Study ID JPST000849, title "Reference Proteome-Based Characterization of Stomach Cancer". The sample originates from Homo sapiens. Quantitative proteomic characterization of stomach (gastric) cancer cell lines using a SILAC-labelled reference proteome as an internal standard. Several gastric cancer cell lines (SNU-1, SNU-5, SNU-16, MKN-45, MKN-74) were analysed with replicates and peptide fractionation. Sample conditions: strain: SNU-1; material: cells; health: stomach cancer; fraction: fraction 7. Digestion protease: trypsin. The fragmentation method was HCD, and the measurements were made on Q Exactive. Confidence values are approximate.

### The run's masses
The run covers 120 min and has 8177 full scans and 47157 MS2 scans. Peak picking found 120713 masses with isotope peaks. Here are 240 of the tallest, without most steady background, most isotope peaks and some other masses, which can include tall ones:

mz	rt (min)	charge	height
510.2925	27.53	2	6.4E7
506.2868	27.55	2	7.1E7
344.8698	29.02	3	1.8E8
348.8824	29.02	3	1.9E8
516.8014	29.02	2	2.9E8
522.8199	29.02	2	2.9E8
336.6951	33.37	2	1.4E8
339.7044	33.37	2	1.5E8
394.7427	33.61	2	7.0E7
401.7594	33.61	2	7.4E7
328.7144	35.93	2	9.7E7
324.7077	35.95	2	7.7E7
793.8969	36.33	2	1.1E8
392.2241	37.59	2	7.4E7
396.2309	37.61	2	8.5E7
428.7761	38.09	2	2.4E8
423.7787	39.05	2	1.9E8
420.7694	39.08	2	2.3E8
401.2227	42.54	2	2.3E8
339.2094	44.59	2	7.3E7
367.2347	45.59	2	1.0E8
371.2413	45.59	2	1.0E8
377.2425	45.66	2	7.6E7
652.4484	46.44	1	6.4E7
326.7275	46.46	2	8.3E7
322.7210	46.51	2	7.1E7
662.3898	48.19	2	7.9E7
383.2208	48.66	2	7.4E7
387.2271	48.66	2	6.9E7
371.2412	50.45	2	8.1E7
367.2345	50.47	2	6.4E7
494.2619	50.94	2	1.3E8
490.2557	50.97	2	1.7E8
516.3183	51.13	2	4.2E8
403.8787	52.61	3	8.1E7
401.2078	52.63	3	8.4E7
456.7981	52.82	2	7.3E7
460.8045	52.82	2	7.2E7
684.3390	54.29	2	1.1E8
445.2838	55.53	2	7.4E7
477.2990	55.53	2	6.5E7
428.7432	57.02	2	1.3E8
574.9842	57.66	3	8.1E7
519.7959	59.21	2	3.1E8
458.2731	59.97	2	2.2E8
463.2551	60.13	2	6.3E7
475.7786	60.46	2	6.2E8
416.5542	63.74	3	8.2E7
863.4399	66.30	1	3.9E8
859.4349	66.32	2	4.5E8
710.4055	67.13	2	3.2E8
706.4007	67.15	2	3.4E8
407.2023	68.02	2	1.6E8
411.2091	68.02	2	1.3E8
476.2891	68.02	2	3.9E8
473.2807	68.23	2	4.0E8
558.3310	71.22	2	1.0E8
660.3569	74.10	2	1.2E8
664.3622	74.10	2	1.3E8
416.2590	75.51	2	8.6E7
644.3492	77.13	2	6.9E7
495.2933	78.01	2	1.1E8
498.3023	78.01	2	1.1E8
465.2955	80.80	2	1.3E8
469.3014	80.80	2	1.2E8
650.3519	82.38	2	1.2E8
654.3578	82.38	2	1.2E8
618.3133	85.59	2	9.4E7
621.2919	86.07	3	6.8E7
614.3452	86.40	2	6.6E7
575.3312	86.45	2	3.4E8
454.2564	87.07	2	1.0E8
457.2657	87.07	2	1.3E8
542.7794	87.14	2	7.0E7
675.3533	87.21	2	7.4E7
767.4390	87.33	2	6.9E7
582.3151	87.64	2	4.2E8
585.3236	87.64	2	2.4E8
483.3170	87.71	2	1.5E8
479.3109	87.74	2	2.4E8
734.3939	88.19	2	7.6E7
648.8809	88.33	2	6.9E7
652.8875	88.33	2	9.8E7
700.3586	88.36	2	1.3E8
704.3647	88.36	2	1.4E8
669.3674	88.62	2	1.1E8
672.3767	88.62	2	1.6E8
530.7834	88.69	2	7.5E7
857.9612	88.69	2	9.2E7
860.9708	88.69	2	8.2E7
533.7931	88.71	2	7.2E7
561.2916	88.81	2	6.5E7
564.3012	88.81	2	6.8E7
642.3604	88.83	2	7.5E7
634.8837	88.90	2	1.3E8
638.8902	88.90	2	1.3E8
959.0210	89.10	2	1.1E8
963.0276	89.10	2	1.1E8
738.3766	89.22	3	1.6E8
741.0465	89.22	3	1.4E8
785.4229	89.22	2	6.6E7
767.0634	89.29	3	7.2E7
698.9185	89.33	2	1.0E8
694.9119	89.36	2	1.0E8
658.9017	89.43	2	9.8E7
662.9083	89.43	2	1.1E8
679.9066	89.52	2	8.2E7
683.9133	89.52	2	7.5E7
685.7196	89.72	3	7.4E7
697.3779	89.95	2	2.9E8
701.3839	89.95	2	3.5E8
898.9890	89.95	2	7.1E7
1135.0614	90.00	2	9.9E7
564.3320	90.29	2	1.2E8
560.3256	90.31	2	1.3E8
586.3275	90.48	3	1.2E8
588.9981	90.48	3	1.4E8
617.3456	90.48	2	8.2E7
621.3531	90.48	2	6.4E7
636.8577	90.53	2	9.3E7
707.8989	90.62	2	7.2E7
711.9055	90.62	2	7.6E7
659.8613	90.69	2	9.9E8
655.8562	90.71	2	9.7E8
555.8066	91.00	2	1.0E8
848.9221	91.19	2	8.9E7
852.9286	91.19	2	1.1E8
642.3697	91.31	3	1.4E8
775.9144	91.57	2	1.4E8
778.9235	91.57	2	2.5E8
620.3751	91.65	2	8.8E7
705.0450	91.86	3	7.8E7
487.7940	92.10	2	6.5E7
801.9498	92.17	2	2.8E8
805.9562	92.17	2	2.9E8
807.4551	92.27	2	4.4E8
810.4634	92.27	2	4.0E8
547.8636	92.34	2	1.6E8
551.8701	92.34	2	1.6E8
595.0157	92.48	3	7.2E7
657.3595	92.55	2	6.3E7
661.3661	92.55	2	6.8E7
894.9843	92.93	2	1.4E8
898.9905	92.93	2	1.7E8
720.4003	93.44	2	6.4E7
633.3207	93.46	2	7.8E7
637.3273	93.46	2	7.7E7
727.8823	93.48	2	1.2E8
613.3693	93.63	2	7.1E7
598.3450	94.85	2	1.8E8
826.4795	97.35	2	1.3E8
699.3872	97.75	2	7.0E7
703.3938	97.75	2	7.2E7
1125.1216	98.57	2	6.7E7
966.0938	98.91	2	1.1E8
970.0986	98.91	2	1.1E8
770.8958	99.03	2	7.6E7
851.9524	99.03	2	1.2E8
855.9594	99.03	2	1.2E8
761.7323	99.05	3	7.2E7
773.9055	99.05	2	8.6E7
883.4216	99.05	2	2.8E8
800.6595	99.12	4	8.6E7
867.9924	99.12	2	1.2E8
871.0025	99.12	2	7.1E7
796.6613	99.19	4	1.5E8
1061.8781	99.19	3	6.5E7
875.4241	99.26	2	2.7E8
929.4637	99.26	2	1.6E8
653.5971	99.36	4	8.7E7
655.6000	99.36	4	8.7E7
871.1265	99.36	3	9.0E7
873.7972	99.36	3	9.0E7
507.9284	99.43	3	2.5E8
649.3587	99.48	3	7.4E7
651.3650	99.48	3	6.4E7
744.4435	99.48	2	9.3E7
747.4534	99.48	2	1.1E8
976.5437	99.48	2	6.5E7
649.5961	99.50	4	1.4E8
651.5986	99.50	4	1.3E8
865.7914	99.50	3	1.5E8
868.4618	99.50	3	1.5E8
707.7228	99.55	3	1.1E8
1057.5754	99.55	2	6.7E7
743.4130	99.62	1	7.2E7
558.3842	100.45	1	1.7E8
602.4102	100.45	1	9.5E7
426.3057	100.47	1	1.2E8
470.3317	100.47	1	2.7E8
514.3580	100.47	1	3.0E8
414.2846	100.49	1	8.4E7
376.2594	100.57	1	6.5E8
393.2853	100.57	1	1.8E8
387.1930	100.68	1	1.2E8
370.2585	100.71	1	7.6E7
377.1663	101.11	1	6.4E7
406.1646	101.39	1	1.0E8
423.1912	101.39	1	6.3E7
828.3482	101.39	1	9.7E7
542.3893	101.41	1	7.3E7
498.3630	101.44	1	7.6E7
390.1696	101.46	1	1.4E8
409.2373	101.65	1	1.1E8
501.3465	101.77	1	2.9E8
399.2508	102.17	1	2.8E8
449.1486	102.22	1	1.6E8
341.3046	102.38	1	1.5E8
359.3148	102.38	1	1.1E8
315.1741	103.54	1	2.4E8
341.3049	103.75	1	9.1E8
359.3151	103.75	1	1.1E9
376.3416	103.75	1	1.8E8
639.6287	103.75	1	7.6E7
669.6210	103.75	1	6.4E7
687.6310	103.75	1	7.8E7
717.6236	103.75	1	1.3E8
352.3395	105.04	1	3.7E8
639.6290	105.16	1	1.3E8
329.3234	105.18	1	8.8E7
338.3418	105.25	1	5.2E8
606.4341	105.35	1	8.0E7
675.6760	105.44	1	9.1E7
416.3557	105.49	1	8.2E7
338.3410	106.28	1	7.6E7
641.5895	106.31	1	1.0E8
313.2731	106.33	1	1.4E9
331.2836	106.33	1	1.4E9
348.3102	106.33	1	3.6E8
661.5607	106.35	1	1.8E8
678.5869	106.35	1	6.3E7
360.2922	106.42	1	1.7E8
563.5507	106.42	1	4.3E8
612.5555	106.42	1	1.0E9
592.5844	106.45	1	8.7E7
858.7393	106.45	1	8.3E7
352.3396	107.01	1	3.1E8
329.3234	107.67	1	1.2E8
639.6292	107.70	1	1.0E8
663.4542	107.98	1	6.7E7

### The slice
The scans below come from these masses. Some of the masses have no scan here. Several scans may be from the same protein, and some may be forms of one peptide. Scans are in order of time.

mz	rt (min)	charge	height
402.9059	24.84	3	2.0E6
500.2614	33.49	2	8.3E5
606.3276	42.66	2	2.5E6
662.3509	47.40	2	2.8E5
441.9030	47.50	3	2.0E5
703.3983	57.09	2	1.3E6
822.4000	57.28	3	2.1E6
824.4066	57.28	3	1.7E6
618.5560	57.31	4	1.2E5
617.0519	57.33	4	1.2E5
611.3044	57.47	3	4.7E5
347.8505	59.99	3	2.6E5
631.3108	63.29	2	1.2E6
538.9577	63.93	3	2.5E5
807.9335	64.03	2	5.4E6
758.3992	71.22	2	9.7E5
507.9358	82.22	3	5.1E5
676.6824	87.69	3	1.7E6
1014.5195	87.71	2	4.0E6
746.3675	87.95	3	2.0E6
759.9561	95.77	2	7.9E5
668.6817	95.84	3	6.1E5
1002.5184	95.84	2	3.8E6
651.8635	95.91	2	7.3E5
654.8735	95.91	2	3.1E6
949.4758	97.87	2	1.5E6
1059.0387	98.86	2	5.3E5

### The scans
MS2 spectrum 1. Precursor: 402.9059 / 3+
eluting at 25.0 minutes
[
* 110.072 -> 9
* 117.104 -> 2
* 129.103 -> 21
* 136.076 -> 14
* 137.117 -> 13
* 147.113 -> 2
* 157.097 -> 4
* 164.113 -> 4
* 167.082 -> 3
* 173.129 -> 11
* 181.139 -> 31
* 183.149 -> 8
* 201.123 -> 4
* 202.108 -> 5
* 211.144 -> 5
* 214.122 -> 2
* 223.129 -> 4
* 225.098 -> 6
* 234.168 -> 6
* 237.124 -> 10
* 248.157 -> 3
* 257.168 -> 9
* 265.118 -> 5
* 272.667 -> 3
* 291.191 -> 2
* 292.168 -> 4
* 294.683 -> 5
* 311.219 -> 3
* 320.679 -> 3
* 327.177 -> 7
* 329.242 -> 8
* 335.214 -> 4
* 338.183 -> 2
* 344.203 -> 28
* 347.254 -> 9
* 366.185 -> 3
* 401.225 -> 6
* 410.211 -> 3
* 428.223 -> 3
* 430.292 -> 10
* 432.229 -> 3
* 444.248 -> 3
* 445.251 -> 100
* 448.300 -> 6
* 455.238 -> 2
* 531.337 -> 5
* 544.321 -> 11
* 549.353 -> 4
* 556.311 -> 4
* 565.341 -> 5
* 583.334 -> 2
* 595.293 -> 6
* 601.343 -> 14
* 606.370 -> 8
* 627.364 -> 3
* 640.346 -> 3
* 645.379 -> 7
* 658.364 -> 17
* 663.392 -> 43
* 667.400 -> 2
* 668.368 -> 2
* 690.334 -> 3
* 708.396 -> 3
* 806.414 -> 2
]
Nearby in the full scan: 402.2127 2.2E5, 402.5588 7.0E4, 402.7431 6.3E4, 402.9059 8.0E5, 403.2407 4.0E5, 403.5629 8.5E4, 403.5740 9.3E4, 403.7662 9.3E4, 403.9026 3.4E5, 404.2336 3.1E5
Candidate: unknown

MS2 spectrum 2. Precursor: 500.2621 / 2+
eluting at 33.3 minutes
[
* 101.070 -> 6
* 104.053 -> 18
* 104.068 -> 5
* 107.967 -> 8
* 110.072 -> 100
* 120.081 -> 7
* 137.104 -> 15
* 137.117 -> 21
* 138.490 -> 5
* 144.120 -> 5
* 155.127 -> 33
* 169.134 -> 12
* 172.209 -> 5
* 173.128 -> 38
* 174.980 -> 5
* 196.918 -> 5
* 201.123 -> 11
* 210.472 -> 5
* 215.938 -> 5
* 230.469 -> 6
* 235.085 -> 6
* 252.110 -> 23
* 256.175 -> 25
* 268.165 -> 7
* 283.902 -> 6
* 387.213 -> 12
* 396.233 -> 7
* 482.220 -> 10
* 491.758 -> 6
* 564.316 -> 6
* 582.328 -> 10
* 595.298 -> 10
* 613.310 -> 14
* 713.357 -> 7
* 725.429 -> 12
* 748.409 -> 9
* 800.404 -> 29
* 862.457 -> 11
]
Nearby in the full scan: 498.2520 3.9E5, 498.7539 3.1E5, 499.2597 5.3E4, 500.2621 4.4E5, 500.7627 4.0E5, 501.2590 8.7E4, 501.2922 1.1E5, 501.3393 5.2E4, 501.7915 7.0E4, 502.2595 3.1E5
Candidate: HNFTIMTK[Label:13C(6)15N(2)]
Probability: 99%
From: Calcium-binding protein 39 (CAB39, Q9Y376)
Labelled peaks:
* 155.127 = y1
* 256.175 = y2
* 387.213 = y3
* 748.409 = y6
* 862.457 = y7
* 252.110 = b2
* 613.310 = b5
* 137.117 = y1-H2O
* 235.085 = b2-NH3
* 482.220 = b4-H2O
* 595.298 = b5-H2O
* 104.053 = imm(M)
* 110.072 = imm(H)
* 120.081 = imm(F)

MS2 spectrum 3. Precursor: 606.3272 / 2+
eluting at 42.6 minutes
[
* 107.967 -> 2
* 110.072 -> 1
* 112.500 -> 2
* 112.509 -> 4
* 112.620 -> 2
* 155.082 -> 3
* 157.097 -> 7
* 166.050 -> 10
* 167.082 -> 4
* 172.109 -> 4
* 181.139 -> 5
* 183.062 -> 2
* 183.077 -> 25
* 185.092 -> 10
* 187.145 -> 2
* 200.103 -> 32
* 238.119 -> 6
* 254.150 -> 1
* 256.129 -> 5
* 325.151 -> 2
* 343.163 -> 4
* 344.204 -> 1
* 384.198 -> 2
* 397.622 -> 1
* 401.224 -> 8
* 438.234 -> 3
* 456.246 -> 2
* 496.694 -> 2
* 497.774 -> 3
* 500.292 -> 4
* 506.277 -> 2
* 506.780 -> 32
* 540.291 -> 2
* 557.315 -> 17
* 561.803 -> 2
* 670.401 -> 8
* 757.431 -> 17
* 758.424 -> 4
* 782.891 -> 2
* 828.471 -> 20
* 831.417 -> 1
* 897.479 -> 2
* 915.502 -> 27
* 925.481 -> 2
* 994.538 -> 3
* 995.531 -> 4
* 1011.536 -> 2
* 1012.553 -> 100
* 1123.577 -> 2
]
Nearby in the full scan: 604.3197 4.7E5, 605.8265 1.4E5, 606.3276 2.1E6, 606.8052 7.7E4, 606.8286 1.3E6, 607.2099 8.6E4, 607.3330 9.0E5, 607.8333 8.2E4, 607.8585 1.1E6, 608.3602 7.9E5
Candidate: AQPSASLGVGYR[Label:13C(6)]
Probability: 99%
From: RNA-binding protein 14 (RBM14, Q96PK6)
Labelled peaks:
* 181.139 = y1
* 344.204 = y2
* 401.224 = y3
* 500.292 = y4
* 557.315 = y5
* 670.401 = y6
* 757.431 = y7
* 828.471 = y8
* 915.502 = y9
* 1012.553 = y10
* 506.780 = y10++
* 200.103 = b2
* 384.198 = y3-NH3
* 540.291 = y5-NH3
* 994.538 = y10-H2O
* 995.531 = y10-NH3
* 497.774 = y10-H2O++
* 1123.577 = y11-NH3
* 561.803 = y11-H2O++
* 183.077 = b2-NH3
* 172.109 = a2
* 157.097 = internal GV
* 167.082 = internal PS-H2O
* 185.092 = internal PS
* 238.119 = internal PSA-H2O
* 256.129 = internal PSA
* 343.163 = internal PSAS
* 456.246 = internal PSASL

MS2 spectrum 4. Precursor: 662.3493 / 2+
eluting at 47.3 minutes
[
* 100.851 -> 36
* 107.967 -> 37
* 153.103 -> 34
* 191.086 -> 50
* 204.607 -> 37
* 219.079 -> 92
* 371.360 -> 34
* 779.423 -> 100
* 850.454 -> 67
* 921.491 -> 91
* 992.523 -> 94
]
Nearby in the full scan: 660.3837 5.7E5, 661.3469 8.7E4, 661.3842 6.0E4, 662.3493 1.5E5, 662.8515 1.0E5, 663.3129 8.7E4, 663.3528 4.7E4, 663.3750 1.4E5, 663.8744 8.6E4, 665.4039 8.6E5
Candidate: SMIAAAGYQHIR[Label:13C(6)]
Probability: 90%
From: Target of rapamycin complex subunit LST8 (MLST8, Q9BVC4)
Labelled peaks:
* 779.423 = y6
* 850.454 = y7
* 921.491 = y8
* 992.523 = y9
* 219.079 = b2
* 191.086 = a2

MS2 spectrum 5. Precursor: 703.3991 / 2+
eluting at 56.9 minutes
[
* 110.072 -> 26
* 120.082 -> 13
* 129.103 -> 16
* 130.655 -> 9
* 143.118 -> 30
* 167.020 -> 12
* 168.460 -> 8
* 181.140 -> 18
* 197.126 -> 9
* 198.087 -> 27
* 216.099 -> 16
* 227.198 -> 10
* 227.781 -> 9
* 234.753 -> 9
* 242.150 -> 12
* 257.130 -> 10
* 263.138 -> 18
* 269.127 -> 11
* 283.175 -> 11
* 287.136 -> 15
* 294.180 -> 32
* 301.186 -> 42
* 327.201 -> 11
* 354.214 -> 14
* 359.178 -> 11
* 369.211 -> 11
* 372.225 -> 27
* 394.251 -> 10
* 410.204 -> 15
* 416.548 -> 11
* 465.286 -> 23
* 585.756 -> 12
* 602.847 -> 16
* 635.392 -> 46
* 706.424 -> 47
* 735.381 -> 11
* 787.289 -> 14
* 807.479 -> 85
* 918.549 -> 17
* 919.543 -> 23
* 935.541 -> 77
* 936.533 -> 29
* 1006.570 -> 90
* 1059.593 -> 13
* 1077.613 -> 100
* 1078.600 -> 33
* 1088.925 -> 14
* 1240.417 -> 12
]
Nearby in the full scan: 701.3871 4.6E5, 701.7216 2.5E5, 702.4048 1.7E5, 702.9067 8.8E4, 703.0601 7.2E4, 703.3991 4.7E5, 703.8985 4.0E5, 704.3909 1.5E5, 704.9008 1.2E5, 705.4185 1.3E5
Candidate: GTGIAAQTAGIAAAAR[Label:13C(6)]
Probability: 99%
From: Small ribosomal subunit protein uS11m (MRPS11, P82912)
Labelled peaks:
* 181.140 = y1
* 394.251 = y4
* 465.286 = y5
* 635.392 = y7
* 706.424 = y8
* 807.479 = y9
* 935.541 = y10
* 1006.570 = y11
* 1077.613 = y12
* 216.099 = b3
* 1059.593 = y12-H2O
* 198.087 = b3-H2O
* 242.150 = internal GIA
* 327.201 = internal IAAA

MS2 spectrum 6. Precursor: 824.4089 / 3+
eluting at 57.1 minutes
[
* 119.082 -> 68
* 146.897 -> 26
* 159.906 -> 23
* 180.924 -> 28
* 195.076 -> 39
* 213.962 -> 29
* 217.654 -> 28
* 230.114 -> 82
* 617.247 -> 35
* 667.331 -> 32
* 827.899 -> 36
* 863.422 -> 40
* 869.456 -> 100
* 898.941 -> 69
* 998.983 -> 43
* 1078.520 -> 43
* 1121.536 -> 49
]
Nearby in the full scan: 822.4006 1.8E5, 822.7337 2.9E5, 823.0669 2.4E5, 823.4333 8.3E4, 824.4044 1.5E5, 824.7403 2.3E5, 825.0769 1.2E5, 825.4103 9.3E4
Candidate: TQSSASLAASYAAQQHPQAAASYR[Label:13C(6)]
Probability: 90%
From: RNA-binding protein 14 (RBM14, Q96PK6)
Labelled peaks:
* 869.456 = y8
* 667.331 = y12++
* 827.899 = y15++
* 863.422 = y16++
* 898.941 = y17++
* 998.983 = y19++
* 1121.536 = y22++
* 230.114 = b2

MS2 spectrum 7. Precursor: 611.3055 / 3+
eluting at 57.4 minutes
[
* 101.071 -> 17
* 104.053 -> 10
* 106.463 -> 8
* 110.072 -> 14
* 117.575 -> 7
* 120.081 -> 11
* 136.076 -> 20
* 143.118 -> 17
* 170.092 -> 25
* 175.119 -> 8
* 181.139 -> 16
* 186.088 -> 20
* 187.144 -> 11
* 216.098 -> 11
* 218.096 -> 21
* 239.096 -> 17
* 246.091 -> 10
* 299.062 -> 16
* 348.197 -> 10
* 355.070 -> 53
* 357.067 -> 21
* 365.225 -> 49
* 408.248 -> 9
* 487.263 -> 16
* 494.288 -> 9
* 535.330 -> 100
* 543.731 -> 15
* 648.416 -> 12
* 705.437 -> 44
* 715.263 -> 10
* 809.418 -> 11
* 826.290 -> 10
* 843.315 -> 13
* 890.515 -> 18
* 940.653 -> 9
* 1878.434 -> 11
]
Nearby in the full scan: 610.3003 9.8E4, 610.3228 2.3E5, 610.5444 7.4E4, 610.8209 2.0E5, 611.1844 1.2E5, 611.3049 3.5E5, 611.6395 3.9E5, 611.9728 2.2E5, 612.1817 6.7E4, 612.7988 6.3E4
Candidate: NMMNHSQVGQGIGIPSR[Label:13C(6)]
Probability: 99%
From: CCR4-NOT transcription complex subunit 2 (CNOT2, Q9NZN8)
Labelled peaks:
* 181.139 = y1
* 365.225 = y3
* 535.330 = y5
* 648.416 = y6
* 705.437 = y7
* 890.515 = y9
* 246.091 = b2
* 715.263 = b6
* 843.315 = b7
* 348.197 = y3-NH3
* 408.248 = y8-H2O++
* 826.290 = b7-NH3
* 218.096 = a2
* 186.088 = internal GQ
* 216.098 = internal SQ
* 101.071 = imm(Q)
* 104.053 = imm(M)
* 110.072 = imm(H)

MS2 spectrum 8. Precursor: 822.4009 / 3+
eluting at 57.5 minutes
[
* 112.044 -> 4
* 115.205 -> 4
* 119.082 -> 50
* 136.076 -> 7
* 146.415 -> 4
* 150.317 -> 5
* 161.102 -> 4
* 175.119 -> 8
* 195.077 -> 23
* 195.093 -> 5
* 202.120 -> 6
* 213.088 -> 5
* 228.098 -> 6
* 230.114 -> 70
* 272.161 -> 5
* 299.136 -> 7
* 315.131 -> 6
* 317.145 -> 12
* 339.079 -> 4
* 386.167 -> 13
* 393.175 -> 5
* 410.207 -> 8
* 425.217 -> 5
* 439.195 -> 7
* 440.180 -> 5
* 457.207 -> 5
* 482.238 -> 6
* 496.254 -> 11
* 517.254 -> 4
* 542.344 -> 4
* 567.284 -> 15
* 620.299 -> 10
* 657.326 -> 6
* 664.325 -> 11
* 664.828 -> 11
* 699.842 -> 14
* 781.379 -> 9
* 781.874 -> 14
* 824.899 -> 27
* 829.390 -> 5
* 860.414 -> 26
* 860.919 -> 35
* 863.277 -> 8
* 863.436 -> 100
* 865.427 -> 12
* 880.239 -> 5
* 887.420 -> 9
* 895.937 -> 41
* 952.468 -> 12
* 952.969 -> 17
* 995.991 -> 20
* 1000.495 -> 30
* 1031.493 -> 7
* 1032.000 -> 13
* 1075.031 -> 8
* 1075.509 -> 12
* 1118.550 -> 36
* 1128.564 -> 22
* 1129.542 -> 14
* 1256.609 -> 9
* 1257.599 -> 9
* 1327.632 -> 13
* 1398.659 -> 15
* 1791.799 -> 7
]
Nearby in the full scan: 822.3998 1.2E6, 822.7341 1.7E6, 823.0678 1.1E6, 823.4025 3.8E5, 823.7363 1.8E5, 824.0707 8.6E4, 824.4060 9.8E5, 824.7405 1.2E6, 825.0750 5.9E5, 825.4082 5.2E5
Against scan 6, this peptide measures about 6.02 Da lighter. Recurring here: scan 6's b2. Shifted by that mass, divided by the ion's charge: scan 6's y8 to 863.436, y12++ to 664.325, y15++ to 824.899, y16++ to 860.414, y17++ to 895.937.
Candidate: TQSSASLAASYAAQQHPQAAASYR
Probability: 99%
From: RNA-binding protein 14 (RBM14, Q96PK6)
Labelled peaks:
* 175.119 = y1
* 425.217 = y3
* 496.254 = y4
* 567.284 = y5
* 863.436 = y8
* 1000.495 = y9
* 1128.564 = y10
* 1256.609 = y11
* 1327.632 = y12
* 664.325 = y12++
* 699.842 = y13++
* 781.379 = y14++
* 824.899 = y15++
* 860.414 = y16++
* 895.937 = y17++
* 952.468 = y18++
* 995.991 = y19++
* 1031.493 = y20++
* 1075.031 = y21++
* 1118.550 = y22++
* 230.114 = b2
* 317.145 = b3
* 620.299 = y11-NH3++
* 213.088 = b2-NH3
* 299.136 = b3-H2O
* 386.167 = b4-H2O
* 457.207 = b5-H2O
* 657.326 = b7-H2O
* 887.420 = b10-NH3
* 202.120 = a2
* 272.161 = internal ASL
* 393.175 = internal AASY
* 136.076 = imm(Y)
* 664.828 = y12++ iso1
* 781.874 = y14++ iso1
* 860.919 = y16++ iso1
* 952.969 = y18++ iso1
* 1032.000 = y20++ iso1

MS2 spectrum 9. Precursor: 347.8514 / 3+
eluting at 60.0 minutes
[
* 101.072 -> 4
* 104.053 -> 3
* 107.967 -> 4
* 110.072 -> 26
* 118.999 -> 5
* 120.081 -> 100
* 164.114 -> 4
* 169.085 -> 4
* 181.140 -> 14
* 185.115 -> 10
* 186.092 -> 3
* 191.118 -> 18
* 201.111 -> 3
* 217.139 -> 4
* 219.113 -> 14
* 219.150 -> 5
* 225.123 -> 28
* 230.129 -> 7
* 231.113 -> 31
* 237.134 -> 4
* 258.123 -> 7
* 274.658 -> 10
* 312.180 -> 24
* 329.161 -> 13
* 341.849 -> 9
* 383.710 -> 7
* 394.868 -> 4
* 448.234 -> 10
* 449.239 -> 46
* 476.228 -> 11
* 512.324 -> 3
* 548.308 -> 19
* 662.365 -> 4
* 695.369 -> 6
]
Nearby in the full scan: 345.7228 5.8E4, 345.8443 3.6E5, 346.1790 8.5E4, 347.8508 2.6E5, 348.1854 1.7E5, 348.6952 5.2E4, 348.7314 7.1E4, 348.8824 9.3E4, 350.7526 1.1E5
Candidate: QFAFVHMR[Label:13C(6)]
Probability: 99%
From: RNA-binding protein 14 (RBM14, Q96PK6)
Labelled peaks:
* 181.140 = y1
* 312.180 = y2
* 449.239 = y3
* 225.123 = y3++
* 548.308 = y4
* 274.658 = y4++
* 695.369 = y5
* 383.710 = y6++
* 164.114 = y1-NH3
* 258.123 = b2-H2O
* 329.161 = b3-H2O
* 476.228 = b4-H2O
* 101.072 = a1
* 341.849 = p-H2O+++
* 191.118 = internal FA-CO
* 219.113 = internal FA
* 237.134 = internal VH
* 104.053 = imm(M)
* 110.072 = imm(H)
* 120.081 = imm(F)

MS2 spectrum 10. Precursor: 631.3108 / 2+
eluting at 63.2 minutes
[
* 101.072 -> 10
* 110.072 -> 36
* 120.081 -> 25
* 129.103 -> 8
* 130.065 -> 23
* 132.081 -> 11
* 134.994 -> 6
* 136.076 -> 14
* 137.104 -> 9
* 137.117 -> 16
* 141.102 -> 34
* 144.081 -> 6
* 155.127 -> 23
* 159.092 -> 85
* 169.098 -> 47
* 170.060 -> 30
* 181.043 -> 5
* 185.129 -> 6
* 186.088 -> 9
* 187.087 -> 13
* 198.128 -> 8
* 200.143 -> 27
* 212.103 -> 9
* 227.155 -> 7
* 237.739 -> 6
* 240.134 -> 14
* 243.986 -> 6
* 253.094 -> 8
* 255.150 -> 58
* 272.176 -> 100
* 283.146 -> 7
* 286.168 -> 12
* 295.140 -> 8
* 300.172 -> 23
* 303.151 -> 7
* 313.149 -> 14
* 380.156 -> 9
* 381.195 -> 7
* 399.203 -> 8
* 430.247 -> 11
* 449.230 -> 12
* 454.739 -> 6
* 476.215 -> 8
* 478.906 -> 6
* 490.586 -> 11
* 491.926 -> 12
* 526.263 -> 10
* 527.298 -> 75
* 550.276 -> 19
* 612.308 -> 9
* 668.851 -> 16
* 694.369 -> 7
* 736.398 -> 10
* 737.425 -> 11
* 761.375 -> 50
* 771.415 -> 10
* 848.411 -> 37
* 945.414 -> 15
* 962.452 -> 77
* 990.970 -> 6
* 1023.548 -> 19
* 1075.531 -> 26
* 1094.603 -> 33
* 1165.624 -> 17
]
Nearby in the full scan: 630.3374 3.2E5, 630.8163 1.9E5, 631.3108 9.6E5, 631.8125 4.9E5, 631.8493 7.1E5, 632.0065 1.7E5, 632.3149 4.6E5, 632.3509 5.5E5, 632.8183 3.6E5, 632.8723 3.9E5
Candidate: WLNSPNTYMK[Label:13C(6)15N(2)]
Probability: 99%
From: Gamma-adducin (ADD3, Q9UEY8)
Labelled peaks:
* 155.127 = y1
* 286.168 = y2
* 449.230 = y3
* 550.276 = y4
* 761.375 = y6
* 381.195 = y6++
* 848.411 = y7
* 962.452 = y8
* 1075.531 = y9
* 300.172 = b2
* 137.117 = y1-H2O
* 945.414 = y8-NH3
* 272.176 = a2
* 295.140 = internal PNT-H2O
* 313.149 = internal PNT
* 476.215 = internal PNTY
* 136.076 = imm(Y)
* 159.092 = imm(W)

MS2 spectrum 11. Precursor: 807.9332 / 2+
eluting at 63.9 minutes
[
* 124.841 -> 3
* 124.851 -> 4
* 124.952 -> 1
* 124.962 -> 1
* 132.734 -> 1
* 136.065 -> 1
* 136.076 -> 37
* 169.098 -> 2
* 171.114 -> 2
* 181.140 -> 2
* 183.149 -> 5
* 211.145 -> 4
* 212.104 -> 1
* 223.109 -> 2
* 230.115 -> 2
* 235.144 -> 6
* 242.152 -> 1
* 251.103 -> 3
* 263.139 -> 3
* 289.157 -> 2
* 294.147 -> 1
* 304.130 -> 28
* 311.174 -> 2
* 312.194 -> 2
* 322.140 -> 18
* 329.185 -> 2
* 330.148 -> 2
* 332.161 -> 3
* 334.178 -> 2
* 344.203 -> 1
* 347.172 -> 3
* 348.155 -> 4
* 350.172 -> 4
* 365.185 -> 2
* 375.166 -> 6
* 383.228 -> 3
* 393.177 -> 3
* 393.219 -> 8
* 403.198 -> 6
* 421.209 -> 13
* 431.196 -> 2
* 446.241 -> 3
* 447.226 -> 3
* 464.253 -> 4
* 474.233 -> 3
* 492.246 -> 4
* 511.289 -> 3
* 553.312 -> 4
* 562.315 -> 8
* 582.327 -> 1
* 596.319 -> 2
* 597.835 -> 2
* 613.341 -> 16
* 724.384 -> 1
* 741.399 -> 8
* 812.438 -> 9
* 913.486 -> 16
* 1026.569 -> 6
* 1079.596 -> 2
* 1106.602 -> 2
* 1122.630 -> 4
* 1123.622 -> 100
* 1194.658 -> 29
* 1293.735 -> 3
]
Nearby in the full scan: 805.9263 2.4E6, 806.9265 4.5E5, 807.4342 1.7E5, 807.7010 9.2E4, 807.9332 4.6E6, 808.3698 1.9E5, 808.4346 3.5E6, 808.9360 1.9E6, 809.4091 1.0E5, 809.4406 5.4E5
Candidate: ASYVAPLTAQPATYR[Label:13C(6)]
Probability: 99%
From: RNA-binding protein 14 (RBM14, Q96PK6)
Labelled peaks:
* 181.140 = y1
* 344.203 = y2
* 613.341 = y5
* 741.399 = y6
* 812.438 = y7
* 913.486 = y8
* 1026.569 = y9
* 1123.622 = y10
* 562.315 = y10++
* 1194.658 = y11
* 597.835 = y11++
* 1293.735 = y12
* 322.140 = b3
* 421.209 = b4
* 492.246 = b5
* 596.319 = y5-NH3
* 1106.602 = y10-NH3
* 553.312 = y10-H2O++
* 304.130 = b3-H2O
* 403.198 = b4-H2O
* 474.233 = b5-H2O
* 294.147 = a3
* 464.253 = a5
* 169.098 = internal AP
* 171.114 = internal VA
* 183.149 = internal PL-CO
* 211.145 = internal PL
* 223.109 = internal SY-CO
* 235.144 = internal YV-CO
* 251.103 = internal SY
* 263.139 = internal YV
* 312.194 = internal PLT
* 332.161 = internal SYV-H2O
* 334.178 = internal YVA
* 350.172 = internal SYV
* 383.228 = internal APLT
* 511.289 = internal PLTAQ
* 136.076 = imm(Y)

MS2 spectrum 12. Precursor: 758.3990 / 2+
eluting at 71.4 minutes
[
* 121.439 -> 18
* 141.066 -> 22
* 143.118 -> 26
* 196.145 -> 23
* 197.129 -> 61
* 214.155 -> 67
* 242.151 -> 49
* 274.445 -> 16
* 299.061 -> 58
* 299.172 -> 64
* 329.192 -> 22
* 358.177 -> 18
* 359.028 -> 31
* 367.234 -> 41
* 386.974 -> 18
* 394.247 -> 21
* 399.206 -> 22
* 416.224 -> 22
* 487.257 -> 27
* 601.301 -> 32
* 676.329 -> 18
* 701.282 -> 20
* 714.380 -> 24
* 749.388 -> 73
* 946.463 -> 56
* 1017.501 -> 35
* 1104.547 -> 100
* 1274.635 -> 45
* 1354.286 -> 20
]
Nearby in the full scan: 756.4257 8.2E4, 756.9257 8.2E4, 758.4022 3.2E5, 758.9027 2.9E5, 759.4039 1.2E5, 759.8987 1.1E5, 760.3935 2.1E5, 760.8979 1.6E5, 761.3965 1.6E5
Candidate: QLGISATMLNASSSK[Label:13C(6)15N(2)]
Probability: 99%
From: ATP-dependent DNA helicase Q1 (RECQL, P46063)
Labelled peaks:
* 329.192 = y3
* 416.224 = y4
* 487.257 = y5
* 601.301 = y6
* 714.380 = y7
* 946.463 = y9
* 1017.501 = y10
* 1104.547 = y11
* 242.151 = b2
* 299.172 = b3
* 1274.635 = b13
* 394.247 = b4-H2O
* 214.155 = a2
* 749.388 = p-H2O++

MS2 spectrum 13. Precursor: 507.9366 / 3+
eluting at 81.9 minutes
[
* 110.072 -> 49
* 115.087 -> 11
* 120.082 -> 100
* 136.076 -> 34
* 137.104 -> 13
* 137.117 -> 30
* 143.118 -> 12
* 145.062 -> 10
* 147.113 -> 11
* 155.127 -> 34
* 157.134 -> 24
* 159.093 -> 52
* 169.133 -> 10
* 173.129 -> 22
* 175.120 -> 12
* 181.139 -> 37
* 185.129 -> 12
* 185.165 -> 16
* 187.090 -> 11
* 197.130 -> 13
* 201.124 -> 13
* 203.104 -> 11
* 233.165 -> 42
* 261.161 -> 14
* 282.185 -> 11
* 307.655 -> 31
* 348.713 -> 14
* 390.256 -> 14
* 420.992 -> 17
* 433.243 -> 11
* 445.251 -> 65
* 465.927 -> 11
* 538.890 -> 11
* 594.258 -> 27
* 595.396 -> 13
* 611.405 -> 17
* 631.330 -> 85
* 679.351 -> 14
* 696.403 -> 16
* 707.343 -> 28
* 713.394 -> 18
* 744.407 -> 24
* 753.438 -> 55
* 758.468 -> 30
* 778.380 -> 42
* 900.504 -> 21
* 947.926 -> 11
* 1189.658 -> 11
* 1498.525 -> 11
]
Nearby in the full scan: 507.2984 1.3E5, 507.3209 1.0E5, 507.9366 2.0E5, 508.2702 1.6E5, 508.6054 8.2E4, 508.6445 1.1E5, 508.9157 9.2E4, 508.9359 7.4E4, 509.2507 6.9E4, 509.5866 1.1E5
Candidate: NLHGDGIALWYTR[Label:13C(6)]
Probability: 99%
From: Vesicular integral-membrane protein VIP36 (LMAN2, Q12907)
Labelled peaks:
* 181.139 = y1
* 282.185 = y2
* 445.251 = y3
* 631.330 = y4
* 744.407 = y5
* 594.258 = b6
* 707.343 = b7
* 778.380 = b8
* 307.655 = y4-NH3++
* 679.351 = a7
* 157.134 = internal IA-CO
* 185.129 = internal IA
* 110.072 = imm(H)
* 136.076 = imm(Y)
* 159.093 = imm(W)

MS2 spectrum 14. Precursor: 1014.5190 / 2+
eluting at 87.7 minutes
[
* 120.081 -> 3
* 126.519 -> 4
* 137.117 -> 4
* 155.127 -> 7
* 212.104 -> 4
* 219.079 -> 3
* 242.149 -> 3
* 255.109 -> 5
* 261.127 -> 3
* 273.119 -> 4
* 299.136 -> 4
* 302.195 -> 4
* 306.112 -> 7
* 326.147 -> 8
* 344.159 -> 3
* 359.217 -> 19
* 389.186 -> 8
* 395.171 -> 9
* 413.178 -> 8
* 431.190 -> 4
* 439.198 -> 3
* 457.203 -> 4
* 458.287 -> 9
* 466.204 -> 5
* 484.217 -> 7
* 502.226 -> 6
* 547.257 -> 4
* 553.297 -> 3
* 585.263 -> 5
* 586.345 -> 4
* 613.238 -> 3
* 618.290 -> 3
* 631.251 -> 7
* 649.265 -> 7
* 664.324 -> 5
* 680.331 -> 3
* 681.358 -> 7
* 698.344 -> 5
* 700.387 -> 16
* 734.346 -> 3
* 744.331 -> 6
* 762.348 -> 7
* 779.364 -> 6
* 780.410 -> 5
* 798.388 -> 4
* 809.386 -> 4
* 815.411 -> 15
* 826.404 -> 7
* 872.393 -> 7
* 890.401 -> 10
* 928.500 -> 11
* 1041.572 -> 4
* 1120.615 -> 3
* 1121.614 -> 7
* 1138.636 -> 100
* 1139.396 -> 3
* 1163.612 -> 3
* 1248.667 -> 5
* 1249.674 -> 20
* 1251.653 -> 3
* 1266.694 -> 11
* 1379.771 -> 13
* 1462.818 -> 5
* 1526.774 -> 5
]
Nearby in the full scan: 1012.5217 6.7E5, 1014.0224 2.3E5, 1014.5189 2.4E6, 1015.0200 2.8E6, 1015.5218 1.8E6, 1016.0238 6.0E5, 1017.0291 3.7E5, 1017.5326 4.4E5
Candidate: AGGSASAM[Oxidation]LQPLLDNQVGFK[Label:13C(6)15N(2)]
Probability: 99%
From: Proteasome subunit beta type-1 (PSMB1, P20618)
Labelled peaks:
* 155.127 = y1
* 302.195 = y2
* 359.217 = y3
* 458.287 = y4
* 586.345 = y5
* 700.387 = y6
* 815.411 = y7
* 928.500 = y8
* 1041.572 = y9
* 1138.636 = y10
* 1266.694 = y11
* 1379.771 = y12
* 273.119 = b4
* 344.159 = b5
* 431.190 = b6
* 502.226 = b7
* 649.265 = b8
* 762.348 = b9
* 890.401 = b10
* 137.117 = y1-H2O
* 798.388 = y7-NH3
* 1120.615 = y10-H2O
* 1121.614 = y10-NH3
* 1248.667 = y11-H2O
* 1249.674 = y11-NH3
* 1462.818 = y13-CH4SO
* 255.109 = b4-H2O
* 326.147 = b5-H2O
* 413.178 = b6-H2O
* 484.217 = b7-H2O
* 585.263 = b8-CH4SO
* 631.251 = b8-H2O
* 698.344 = b9-CH4SO
* 744.331 = b9-H2O
* 826.404 = b10-CH4SO
* 872.393 = b10-H2O
* 734.346 = a9
* 219.079 = internal AM[Oxidation]
* 242.149 = internal LQ
* 261.127 = internal M[Oxidation]L
* 306.112 = internal SAM[Oxidation]
* 389.186 = internal M[Oxidation]LQ
* 457.203 = internal DNQV
* 553.297 = internal PLLDN
* 681.358 = internal PLLDNQ
* 120.081 = imm(F)

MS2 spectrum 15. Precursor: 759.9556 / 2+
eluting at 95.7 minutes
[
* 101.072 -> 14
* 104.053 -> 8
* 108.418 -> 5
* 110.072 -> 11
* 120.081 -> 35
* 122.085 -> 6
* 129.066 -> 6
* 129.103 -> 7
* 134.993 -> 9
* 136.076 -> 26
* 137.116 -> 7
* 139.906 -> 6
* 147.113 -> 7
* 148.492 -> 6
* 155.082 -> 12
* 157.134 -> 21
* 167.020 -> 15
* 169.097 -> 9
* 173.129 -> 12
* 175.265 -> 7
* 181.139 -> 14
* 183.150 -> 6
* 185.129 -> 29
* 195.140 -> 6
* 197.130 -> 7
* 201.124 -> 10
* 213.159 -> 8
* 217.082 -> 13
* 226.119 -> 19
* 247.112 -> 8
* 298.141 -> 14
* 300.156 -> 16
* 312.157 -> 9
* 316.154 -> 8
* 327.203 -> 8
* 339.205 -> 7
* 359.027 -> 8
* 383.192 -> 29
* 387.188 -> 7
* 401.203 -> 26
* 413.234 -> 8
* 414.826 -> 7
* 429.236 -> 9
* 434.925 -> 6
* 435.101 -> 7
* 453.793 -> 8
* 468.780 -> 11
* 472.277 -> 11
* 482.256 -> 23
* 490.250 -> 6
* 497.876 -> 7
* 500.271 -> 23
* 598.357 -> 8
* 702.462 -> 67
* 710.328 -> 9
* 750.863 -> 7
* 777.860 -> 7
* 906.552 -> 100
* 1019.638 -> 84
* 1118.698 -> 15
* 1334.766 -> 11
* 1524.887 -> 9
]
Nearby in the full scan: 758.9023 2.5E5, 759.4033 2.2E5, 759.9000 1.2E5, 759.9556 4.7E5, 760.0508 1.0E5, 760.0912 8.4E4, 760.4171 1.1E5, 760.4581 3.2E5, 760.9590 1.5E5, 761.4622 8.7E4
Candidate: ALDTVLFGPPLLTR[Label:13C(6)]
Probability: 99%
From: Stromal interaction molecule 1 (STIM1, Q13586)
Labelled peaks:
* 181.139 = y1
* 702.462 = y6
* 906.552 = y8
* 1019.638 = y9
* 1118.698 = y10
* 1334.766 = y12
* 185.129 = b2
* 300.156 = b3
* 401.203 = b4
* 500.271 = b5
* 383.192 = b4-H2O
* 482.256 = b5-H2O
* 157.134 = a2
* 472.277 = a5
* 155.082 = internal GP
* 173.129 = internal TV-CO
* 201.124 = internal TV
* 213.159 = internal VL
* 217.082 = internal DT
* 298.141 = internal DTV-H2O
* 316.154 = internal DTV
* 429.236 = internal LDTV
* 120.081 = imm(F)

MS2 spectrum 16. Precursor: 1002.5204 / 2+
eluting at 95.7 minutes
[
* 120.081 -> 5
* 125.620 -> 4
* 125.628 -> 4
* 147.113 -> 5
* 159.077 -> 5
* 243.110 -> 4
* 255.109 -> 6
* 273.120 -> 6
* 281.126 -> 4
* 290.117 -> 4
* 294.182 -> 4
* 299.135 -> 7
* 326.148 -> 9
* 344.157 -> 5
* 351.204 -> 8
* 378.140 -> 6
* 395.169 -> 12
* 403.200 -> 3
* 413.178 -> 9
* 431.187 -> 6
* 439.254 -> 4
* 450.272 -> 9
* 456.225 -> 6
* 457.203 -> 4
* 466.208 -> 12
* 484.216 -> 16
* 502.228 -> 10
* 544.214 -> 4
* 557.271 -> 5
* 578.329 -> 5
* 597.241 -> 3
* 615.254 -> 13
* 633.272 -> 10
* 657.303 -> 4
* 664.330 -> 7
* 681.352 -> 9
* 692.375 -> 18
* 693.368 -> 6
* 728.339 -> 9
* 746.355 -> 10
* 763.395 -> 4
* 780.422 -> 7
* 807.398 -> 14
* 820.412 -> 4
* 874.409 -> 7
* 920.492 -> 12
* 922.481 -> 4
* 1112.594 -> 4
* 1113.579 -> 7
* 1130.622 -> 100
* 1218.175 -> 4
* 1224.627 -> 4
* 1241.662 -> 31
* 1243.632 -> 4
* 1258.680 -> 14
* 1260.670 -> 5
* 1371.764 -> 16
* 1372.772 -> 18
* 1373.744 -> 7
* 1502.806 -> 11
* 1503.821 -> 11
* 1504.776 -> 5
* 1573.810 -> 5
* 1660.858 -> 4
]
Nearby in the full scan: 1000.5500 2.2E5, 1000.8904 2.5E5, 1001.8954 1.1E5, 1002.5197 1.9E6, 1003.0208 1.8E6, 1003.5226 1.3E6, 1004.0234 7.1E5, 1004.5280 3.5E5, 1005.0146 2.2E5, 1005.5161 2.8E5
Relative to scan 14, the neutral mass is about 24.00 Da lighter. Recurring here: that scan's b4, b5, b6 and b7.
Candidate: AGGSASAMLQPLLDNQVGFK
Probability: 99%
From: Proteasome subunit beta type-1 (PSMB1, P20618)
Labelled peaks:
* 147.113 = y1
* 294.182 = y2
* 351.204 = y3
* 450.272 = y4
* 578.329 = y5
* 692.375 = y6
* 807.398 = y7
* 920.492 = y8
* 1130.622 = y10
* 1258.680 = y11
* 1371.764 = y12
* 1502.806 = y13
* 1660.858 = y15
* 273.120 = b4
* 344.157 = b5
* 431.187 = b6
* 502.228 = b7
* 633.272 = b8
* 746.355 = b9
* 874.409 = b10
* 1241.662 = y11-NH3
* 255.109 = b4-H2O
* 326.148 = b5-H2O
* 413.178 = b6-H2O
* 484.216 = b7-H2O
* 615.254 = b8-H2O
* 728.339 = b9-H2O
* 159.077 = internal SA
* 243.110 = internal NQ
* 290.117 = internal SAM
* 403.200 = internal SAML
* 439.254 = internal PLLD
* 457.203 = internal DNQV
* 120.081 = imm(F)
* 1372.772 = y12 iso1
* 1503.821 = y13 iso1

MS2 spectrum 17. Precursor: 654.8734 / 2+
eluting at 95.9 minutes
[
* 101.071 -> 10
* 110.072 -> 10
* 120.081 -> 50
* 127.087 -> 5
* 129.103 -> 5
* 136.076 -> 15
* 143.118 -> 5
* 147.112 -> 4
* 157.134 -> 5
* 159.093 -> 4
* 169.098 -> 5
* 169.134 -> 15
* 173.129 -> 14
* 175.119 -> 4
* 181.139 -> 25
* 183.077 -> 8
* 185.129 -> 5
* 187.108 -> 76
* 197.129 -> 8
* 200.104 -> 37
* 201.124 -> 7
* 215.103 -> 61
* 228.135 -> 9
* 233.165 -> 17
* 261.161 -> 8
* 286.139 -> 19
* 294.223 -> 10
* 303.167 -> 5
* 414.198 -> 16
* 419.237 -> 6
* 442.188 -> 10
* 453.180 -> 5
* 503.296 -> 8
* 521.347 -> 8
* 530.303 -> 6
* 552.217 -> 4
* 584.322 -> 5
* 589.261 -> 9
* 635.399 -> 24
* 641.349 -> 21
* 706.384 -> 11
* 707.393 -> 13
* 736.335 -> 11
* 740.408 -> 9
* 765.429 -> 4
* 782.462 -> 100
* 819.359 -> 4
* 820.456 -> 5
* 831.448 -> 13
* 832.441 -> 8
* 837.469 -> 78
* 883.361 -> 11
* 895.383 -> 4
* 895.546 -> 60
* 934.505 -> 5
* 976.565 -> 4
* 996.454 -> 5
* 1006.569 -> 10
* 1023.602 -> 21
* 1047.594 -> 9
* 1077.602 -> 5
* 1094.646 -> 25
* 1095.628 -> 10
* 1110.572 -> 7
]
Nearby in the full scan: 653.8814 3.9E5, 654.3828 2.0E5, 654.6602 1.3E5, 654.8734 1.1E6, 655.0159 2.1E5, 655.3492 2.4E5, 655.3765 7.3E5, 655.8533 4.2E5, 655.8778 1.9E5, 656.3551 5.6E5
Candidate: DVAQIFNNILR[Label:13C(6)]
Probability: 99%
From: Calcium-binding protein 39 (CAB39, Q9Y376)
Labelled peaks:
* 181.139 = y1
* 294.223 = y2
* 521.347 = y4
* 635.399 = y5
* 782.462 = y6
* 895.546 = y7
* 1023.602 = y8
* 1094.646 = y9
* 215.103 = b2
* 286.139 = b3
* 414.198 = b4
* 765.429 = y6-NH3
* 1006.569 = y8-NH3
* 187.108 = a2
* 200.104 = internal AQ
* 228.135 = internal NI
* 233.165 = internal IF-CO
* 261.161 = internal IF
* 101.071 = imm(Q)
* 120.081 = imm(F)

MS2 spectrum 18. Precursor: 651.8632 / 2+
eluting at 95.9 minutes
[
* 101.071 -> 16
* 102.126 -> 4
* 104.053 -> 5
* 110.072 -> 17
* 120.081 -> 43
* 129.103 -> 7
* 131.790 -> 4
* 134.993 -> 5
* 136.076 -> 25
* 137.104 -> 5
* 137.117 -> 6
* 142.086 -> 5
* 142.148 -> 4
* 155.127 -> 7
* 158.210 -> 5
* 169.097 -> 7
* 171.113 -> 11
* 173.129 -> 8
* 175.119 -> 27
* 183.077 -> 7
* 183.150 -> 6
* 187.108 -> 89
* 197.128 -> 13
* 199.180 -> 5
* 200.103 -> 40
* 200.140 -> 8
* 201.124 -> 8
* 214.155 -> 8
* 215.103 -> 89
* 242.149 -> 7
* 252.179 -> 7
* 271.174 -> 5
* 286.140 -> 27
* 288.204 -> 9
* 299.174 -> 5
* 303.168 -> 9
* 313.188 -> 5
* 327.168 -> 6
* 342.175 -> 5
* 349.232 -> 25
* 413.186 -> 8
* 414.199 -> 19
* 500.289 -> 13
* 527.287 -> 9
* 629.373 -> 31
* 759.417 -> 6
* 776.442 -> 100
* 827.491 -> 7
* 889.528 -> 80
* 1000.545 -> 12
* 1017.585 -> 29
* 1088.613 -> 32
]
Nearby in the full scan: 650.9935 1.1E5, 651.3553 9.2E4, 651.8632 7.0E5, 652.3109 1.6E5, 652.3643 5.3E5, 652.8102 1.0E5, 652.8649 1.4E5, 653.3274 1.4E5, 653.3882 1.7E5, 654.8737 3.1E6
Relative to scan 17, the neutral mass is about 6.02 Da lighter. The peaks in common include scan 17's b2, b3 and b4. Shifted by that mass: that scan's y1 to 175.119, y2 to 288.204, y5 to 629.373, y6 to 776.442, y7 to 889.528.
Candidate: DVAQIFNNILR
Probability: 99%
From: Calcium-binding protein 39 (CAB39, Q9Y376)
Labelled peaks:
* 175.119 = y1
* 288.204 = y2
* 629.373 = y5
* 776.442 = y6
* 889.528 = y7
* 1017.585 = y8
* 1088.613 = y9
* 215.103 = b2
* 286.140 = b3
* 414.199 = b4
* 527.287 = b5
* 271.174 = y2-NH3
* 759.417 = y6-NH3
* 187.108 = a2
* 171.113 = internal VA
* 200.103 = internal AQ
* 214.155 = internal QI-CO
* 242.149 = internal QI
* 299.174 = internal VAQ
* 313.188 = internal AQI
* 342.175 = internal NNI
* 101.071 = imm(Q)
* 120.081 = imm(F)

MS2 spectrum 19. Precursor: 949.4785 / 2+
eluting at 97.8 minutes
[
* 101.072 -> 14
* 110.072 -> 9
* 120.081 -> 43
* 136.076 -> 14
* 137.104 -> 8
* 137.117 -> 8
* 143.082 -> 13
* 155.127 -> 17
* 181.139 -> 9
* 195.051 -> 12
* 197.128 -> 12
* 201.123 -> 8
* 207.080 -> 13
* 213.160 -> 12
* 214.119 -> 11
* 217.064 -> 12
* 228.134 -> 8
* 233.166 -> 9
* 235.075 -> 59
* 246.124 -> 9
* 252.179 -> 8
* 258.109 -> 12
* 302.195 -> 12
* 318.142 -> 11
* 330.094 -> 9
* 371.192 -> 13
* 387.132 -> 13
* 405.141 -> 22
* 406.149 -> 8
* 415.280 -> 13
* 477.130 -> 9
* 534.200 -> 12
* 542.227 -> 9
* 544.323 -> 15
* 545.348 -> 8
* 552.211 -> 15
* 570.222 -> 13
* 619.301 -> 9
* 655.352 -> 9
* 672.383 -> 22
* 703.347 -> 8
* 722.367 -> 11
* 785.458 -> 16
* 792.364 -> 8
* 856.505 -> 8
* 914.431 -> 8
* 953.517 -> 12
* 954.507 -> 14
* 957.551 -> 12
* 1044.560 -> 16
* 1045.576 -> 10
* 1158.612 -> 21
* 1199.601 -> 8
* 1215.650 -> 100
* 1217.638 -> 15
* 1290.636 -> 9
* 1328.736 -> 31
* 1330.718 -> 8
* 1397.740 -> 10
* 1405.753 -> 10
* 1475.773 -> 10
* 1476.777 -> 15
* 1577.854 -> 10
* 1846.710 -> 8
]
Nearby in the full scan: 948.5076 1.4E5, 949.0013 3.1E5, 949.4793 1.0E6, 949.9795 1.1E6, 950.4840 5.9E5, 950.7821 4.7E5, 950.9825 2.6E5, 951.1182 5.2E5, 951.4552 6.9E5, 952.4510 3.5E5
Candidate: M[Oxidation]SSTFIGNSTAIQELFK[Label:13C(6)15N(2)]
Probability: 99%
From: Tubulin beta-3 chain (TUBB3, Q13509)
Labelled peaks:
* 155.127 = y1
* 302.195 = y2
* 415.280 = y3
* 544.323 = y4
* 672.383 = y5
* 785.458 = y6
* 856.505 = y7
* 957.551 = y8
* 1158.612 = y10
* 1215.650 = y11
* 1328.736 = y12
* 235.075 = b2
* 570.222 = b5
* 137.117 = y1-H2O
* 655.352 = y5-NH3
* 217.064 = b2-H2O
* 258.109 = b3-CH4SO
* 405.141 = b4-H2O
* 552.211 = b5-H2O
* 1290.636 = b13-CH4SO
* 207.080 = a2
* 542.227 = a5
* 371.192 = internal IQE
* 101.072 = imm(Q)
* 120.081 = imm(F)

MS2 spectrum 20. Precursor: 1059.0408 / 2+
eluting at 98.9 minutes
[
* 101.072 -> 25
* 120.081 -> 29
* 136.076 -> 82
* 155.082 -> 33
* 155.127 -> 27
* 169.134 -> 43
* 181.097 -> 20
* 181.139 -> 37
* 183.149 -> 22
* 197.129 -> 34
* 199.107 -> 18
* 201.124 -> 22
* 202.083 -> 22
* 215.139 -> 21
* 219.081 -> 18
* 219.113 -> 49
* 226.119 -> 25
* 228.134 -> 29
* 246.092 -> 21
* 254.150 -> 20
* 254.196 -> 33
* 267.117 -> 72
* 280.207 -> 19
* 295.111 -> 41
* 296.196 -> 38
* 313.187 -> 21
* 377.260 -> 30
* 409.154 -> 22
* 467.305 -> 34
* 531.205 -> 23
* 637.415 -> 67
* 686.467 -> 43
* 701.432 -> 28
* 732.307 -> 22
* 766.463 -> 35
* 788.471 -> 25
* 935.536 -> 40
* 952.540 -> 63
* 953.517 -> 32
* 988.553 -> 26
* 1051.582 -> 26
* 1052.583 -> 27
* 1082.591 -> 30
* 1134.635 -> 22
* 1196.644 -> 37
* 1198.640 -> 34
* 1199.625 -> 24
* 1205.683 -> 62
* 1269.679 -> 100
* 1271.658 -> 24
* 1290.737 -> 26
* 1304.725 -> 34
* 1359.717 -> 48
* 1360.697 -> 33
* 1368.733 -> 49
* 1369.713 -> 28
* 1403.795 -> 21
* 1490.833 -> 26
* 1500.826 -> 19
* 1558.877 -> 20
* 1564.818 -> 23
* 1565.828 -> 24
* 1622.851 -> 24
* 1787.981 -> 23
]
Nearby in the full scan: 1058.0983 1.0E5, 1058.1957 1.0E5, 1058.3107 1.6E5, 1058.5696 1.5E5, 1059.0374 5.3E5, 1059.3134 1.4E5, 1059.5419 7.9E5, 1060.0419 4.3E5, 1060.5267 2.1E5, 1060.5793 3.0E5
Candidate: YMNSGPVVAM[Oxidation]VWEGLNVVK[Label:13C(6)15N(2)]
Probability: 99%
From: Nucleoside diphosphate kinase B (NME2, P22392) (or a close relative)
Labelled peaks:
* 155.127 = y1
* 254.196 = y2
* 467.305 = y4
* 637.415 = y6
* 766.463 = y7
* 952.540 = y8
* 1198.640 = y10
* 1269.679 = y11
* 1368.733 = y12
* 295.111 = b2
* 409.154 = b3
* 1134.635 = y10-CH4SO
* 1205.683 = y11-CH4SO
* 732.307 = b7-NH3
* 267.117 = a2
* 254.150 = internal GPV
* 296.196 = internal PVV
* 313.187 = internal NVV
* 136.076 = imm(Y)

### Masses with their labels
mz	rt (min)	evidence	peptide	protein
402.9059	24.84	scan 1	unknown	-
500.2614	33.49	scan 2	HNFTIMTK[Label:13C(6)15N(2)]	CAB39
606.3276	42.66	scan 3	AQPSASLGVGYR[Label:13C(6)]	RBM14
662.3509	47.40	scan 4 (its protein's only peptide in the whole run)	SMIAAAGYQHIR[Label:13C(6)]	MLST8 (rests on one peptide)
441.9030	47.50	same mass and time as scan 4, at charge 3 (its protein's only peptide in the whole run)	SMIAAAGYQHIR[Label:13C(6)]	MLST8 (rests on one peptide)
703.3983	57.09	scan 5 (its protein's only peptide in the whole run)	GTGIAAQTAGIAAAAR[Label:13C(6)]	MRPS11 (rests on one peptide)
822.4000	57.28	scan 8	TQSSASLAASYAAQQHPQAAASYR	RBM14
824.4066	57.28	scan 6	TQSSASLAASYAAQQHPQAAASYR[Label:13C(6)]	RBM14
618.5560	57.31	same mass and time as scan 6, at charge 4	TQSSASLAASYAAQQHPQAAASYR[Label:13C(6)]	RBM14
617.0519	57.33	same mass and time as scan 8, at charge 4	TQSSASLAASYAAQQHPQAAASYR	RBM14
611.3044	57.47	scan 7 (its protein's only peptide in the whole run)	NMMNHSQVGQGIGIPSR[Label:13C(6)]	CNOT2 (rests on one peptide)
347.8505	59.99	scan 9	QFAFVHMR[Label:13C(6)]	RBM14
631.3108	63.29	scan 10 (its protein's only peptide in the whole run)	WLNSPNTYMK[Label:13C(6)15N(2)]	ADD3 (rests on one peptide)
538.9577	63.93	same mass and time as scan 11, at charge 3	ASYVAPLTAQPATYR[Label:13C(6)]	RBM14
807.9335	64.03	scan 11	ASYVAPLTAQPATYR[Label:13C(6)]	RBM14
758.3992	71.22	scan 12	QLGISATMLNASSSK[Label:13C(6)15N(2)]	RECQL
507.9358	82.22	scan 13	NLHGDGIALWYTR[Label:13C(6)]	LMAN2
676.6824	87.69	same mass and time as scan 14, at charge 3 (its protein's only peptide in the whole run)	AGGSASAM[Oxidation]LQPLLDNQVGFK[Label:13C(6)15N(2)]	PSMB1 (rests on one peptide)
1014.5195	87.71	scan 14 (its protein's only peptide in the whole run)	AGGSASAM[Oxidation]LQPLLDNQVGFK[Label:13C(6)15N(2)]	PSMB1 (rests on one peptide)
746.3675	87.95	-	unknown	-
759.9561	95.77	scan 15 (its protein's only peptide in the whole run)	ALDTVLFGPPLLTR[Label:13C(6)]	STIM1 (rests on one peptide)
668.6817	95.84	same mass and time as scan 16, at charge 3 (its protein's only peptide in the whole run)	AGGSASAMLQPLLDNQVGFK	PSMB1 (rests on one peptide)
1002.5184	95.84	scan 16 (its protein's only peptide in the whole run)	AGGSASAMLQPLLDNQVGFK	PSMB1 (rests on one peptide)
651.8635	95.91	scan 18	DVAQIFNNILR	CAB39
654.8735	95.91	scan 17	DVAQIFNNILR[Label:13C(6)]	CAB39
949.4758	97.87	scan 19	M[Oxidation]SSTFIGNSTAIQELFK[Label:13C(6)15N(2)]	TUBB3
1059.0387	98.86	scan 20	YMNSGPVVAM[Oxidation]VWEGLNVVK[Label:13C(6)15N(2)]	NME2 (or a close relative)

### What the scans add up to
- Scans 2, 17 and 18: 2 peptides of Calcium-binding protein 39 (CAB39, Q9Y376). These scans cover residues 97-107 and 241-248 of its 341 residues.
- Scans 3, 6, 8, 9 and 11: 4 peptides of RNA-binding protein 14 (RBM14, Q96PK6). These scans cover residues 36-43, 224-238, 251-262 and 518-541 of its 669 residues.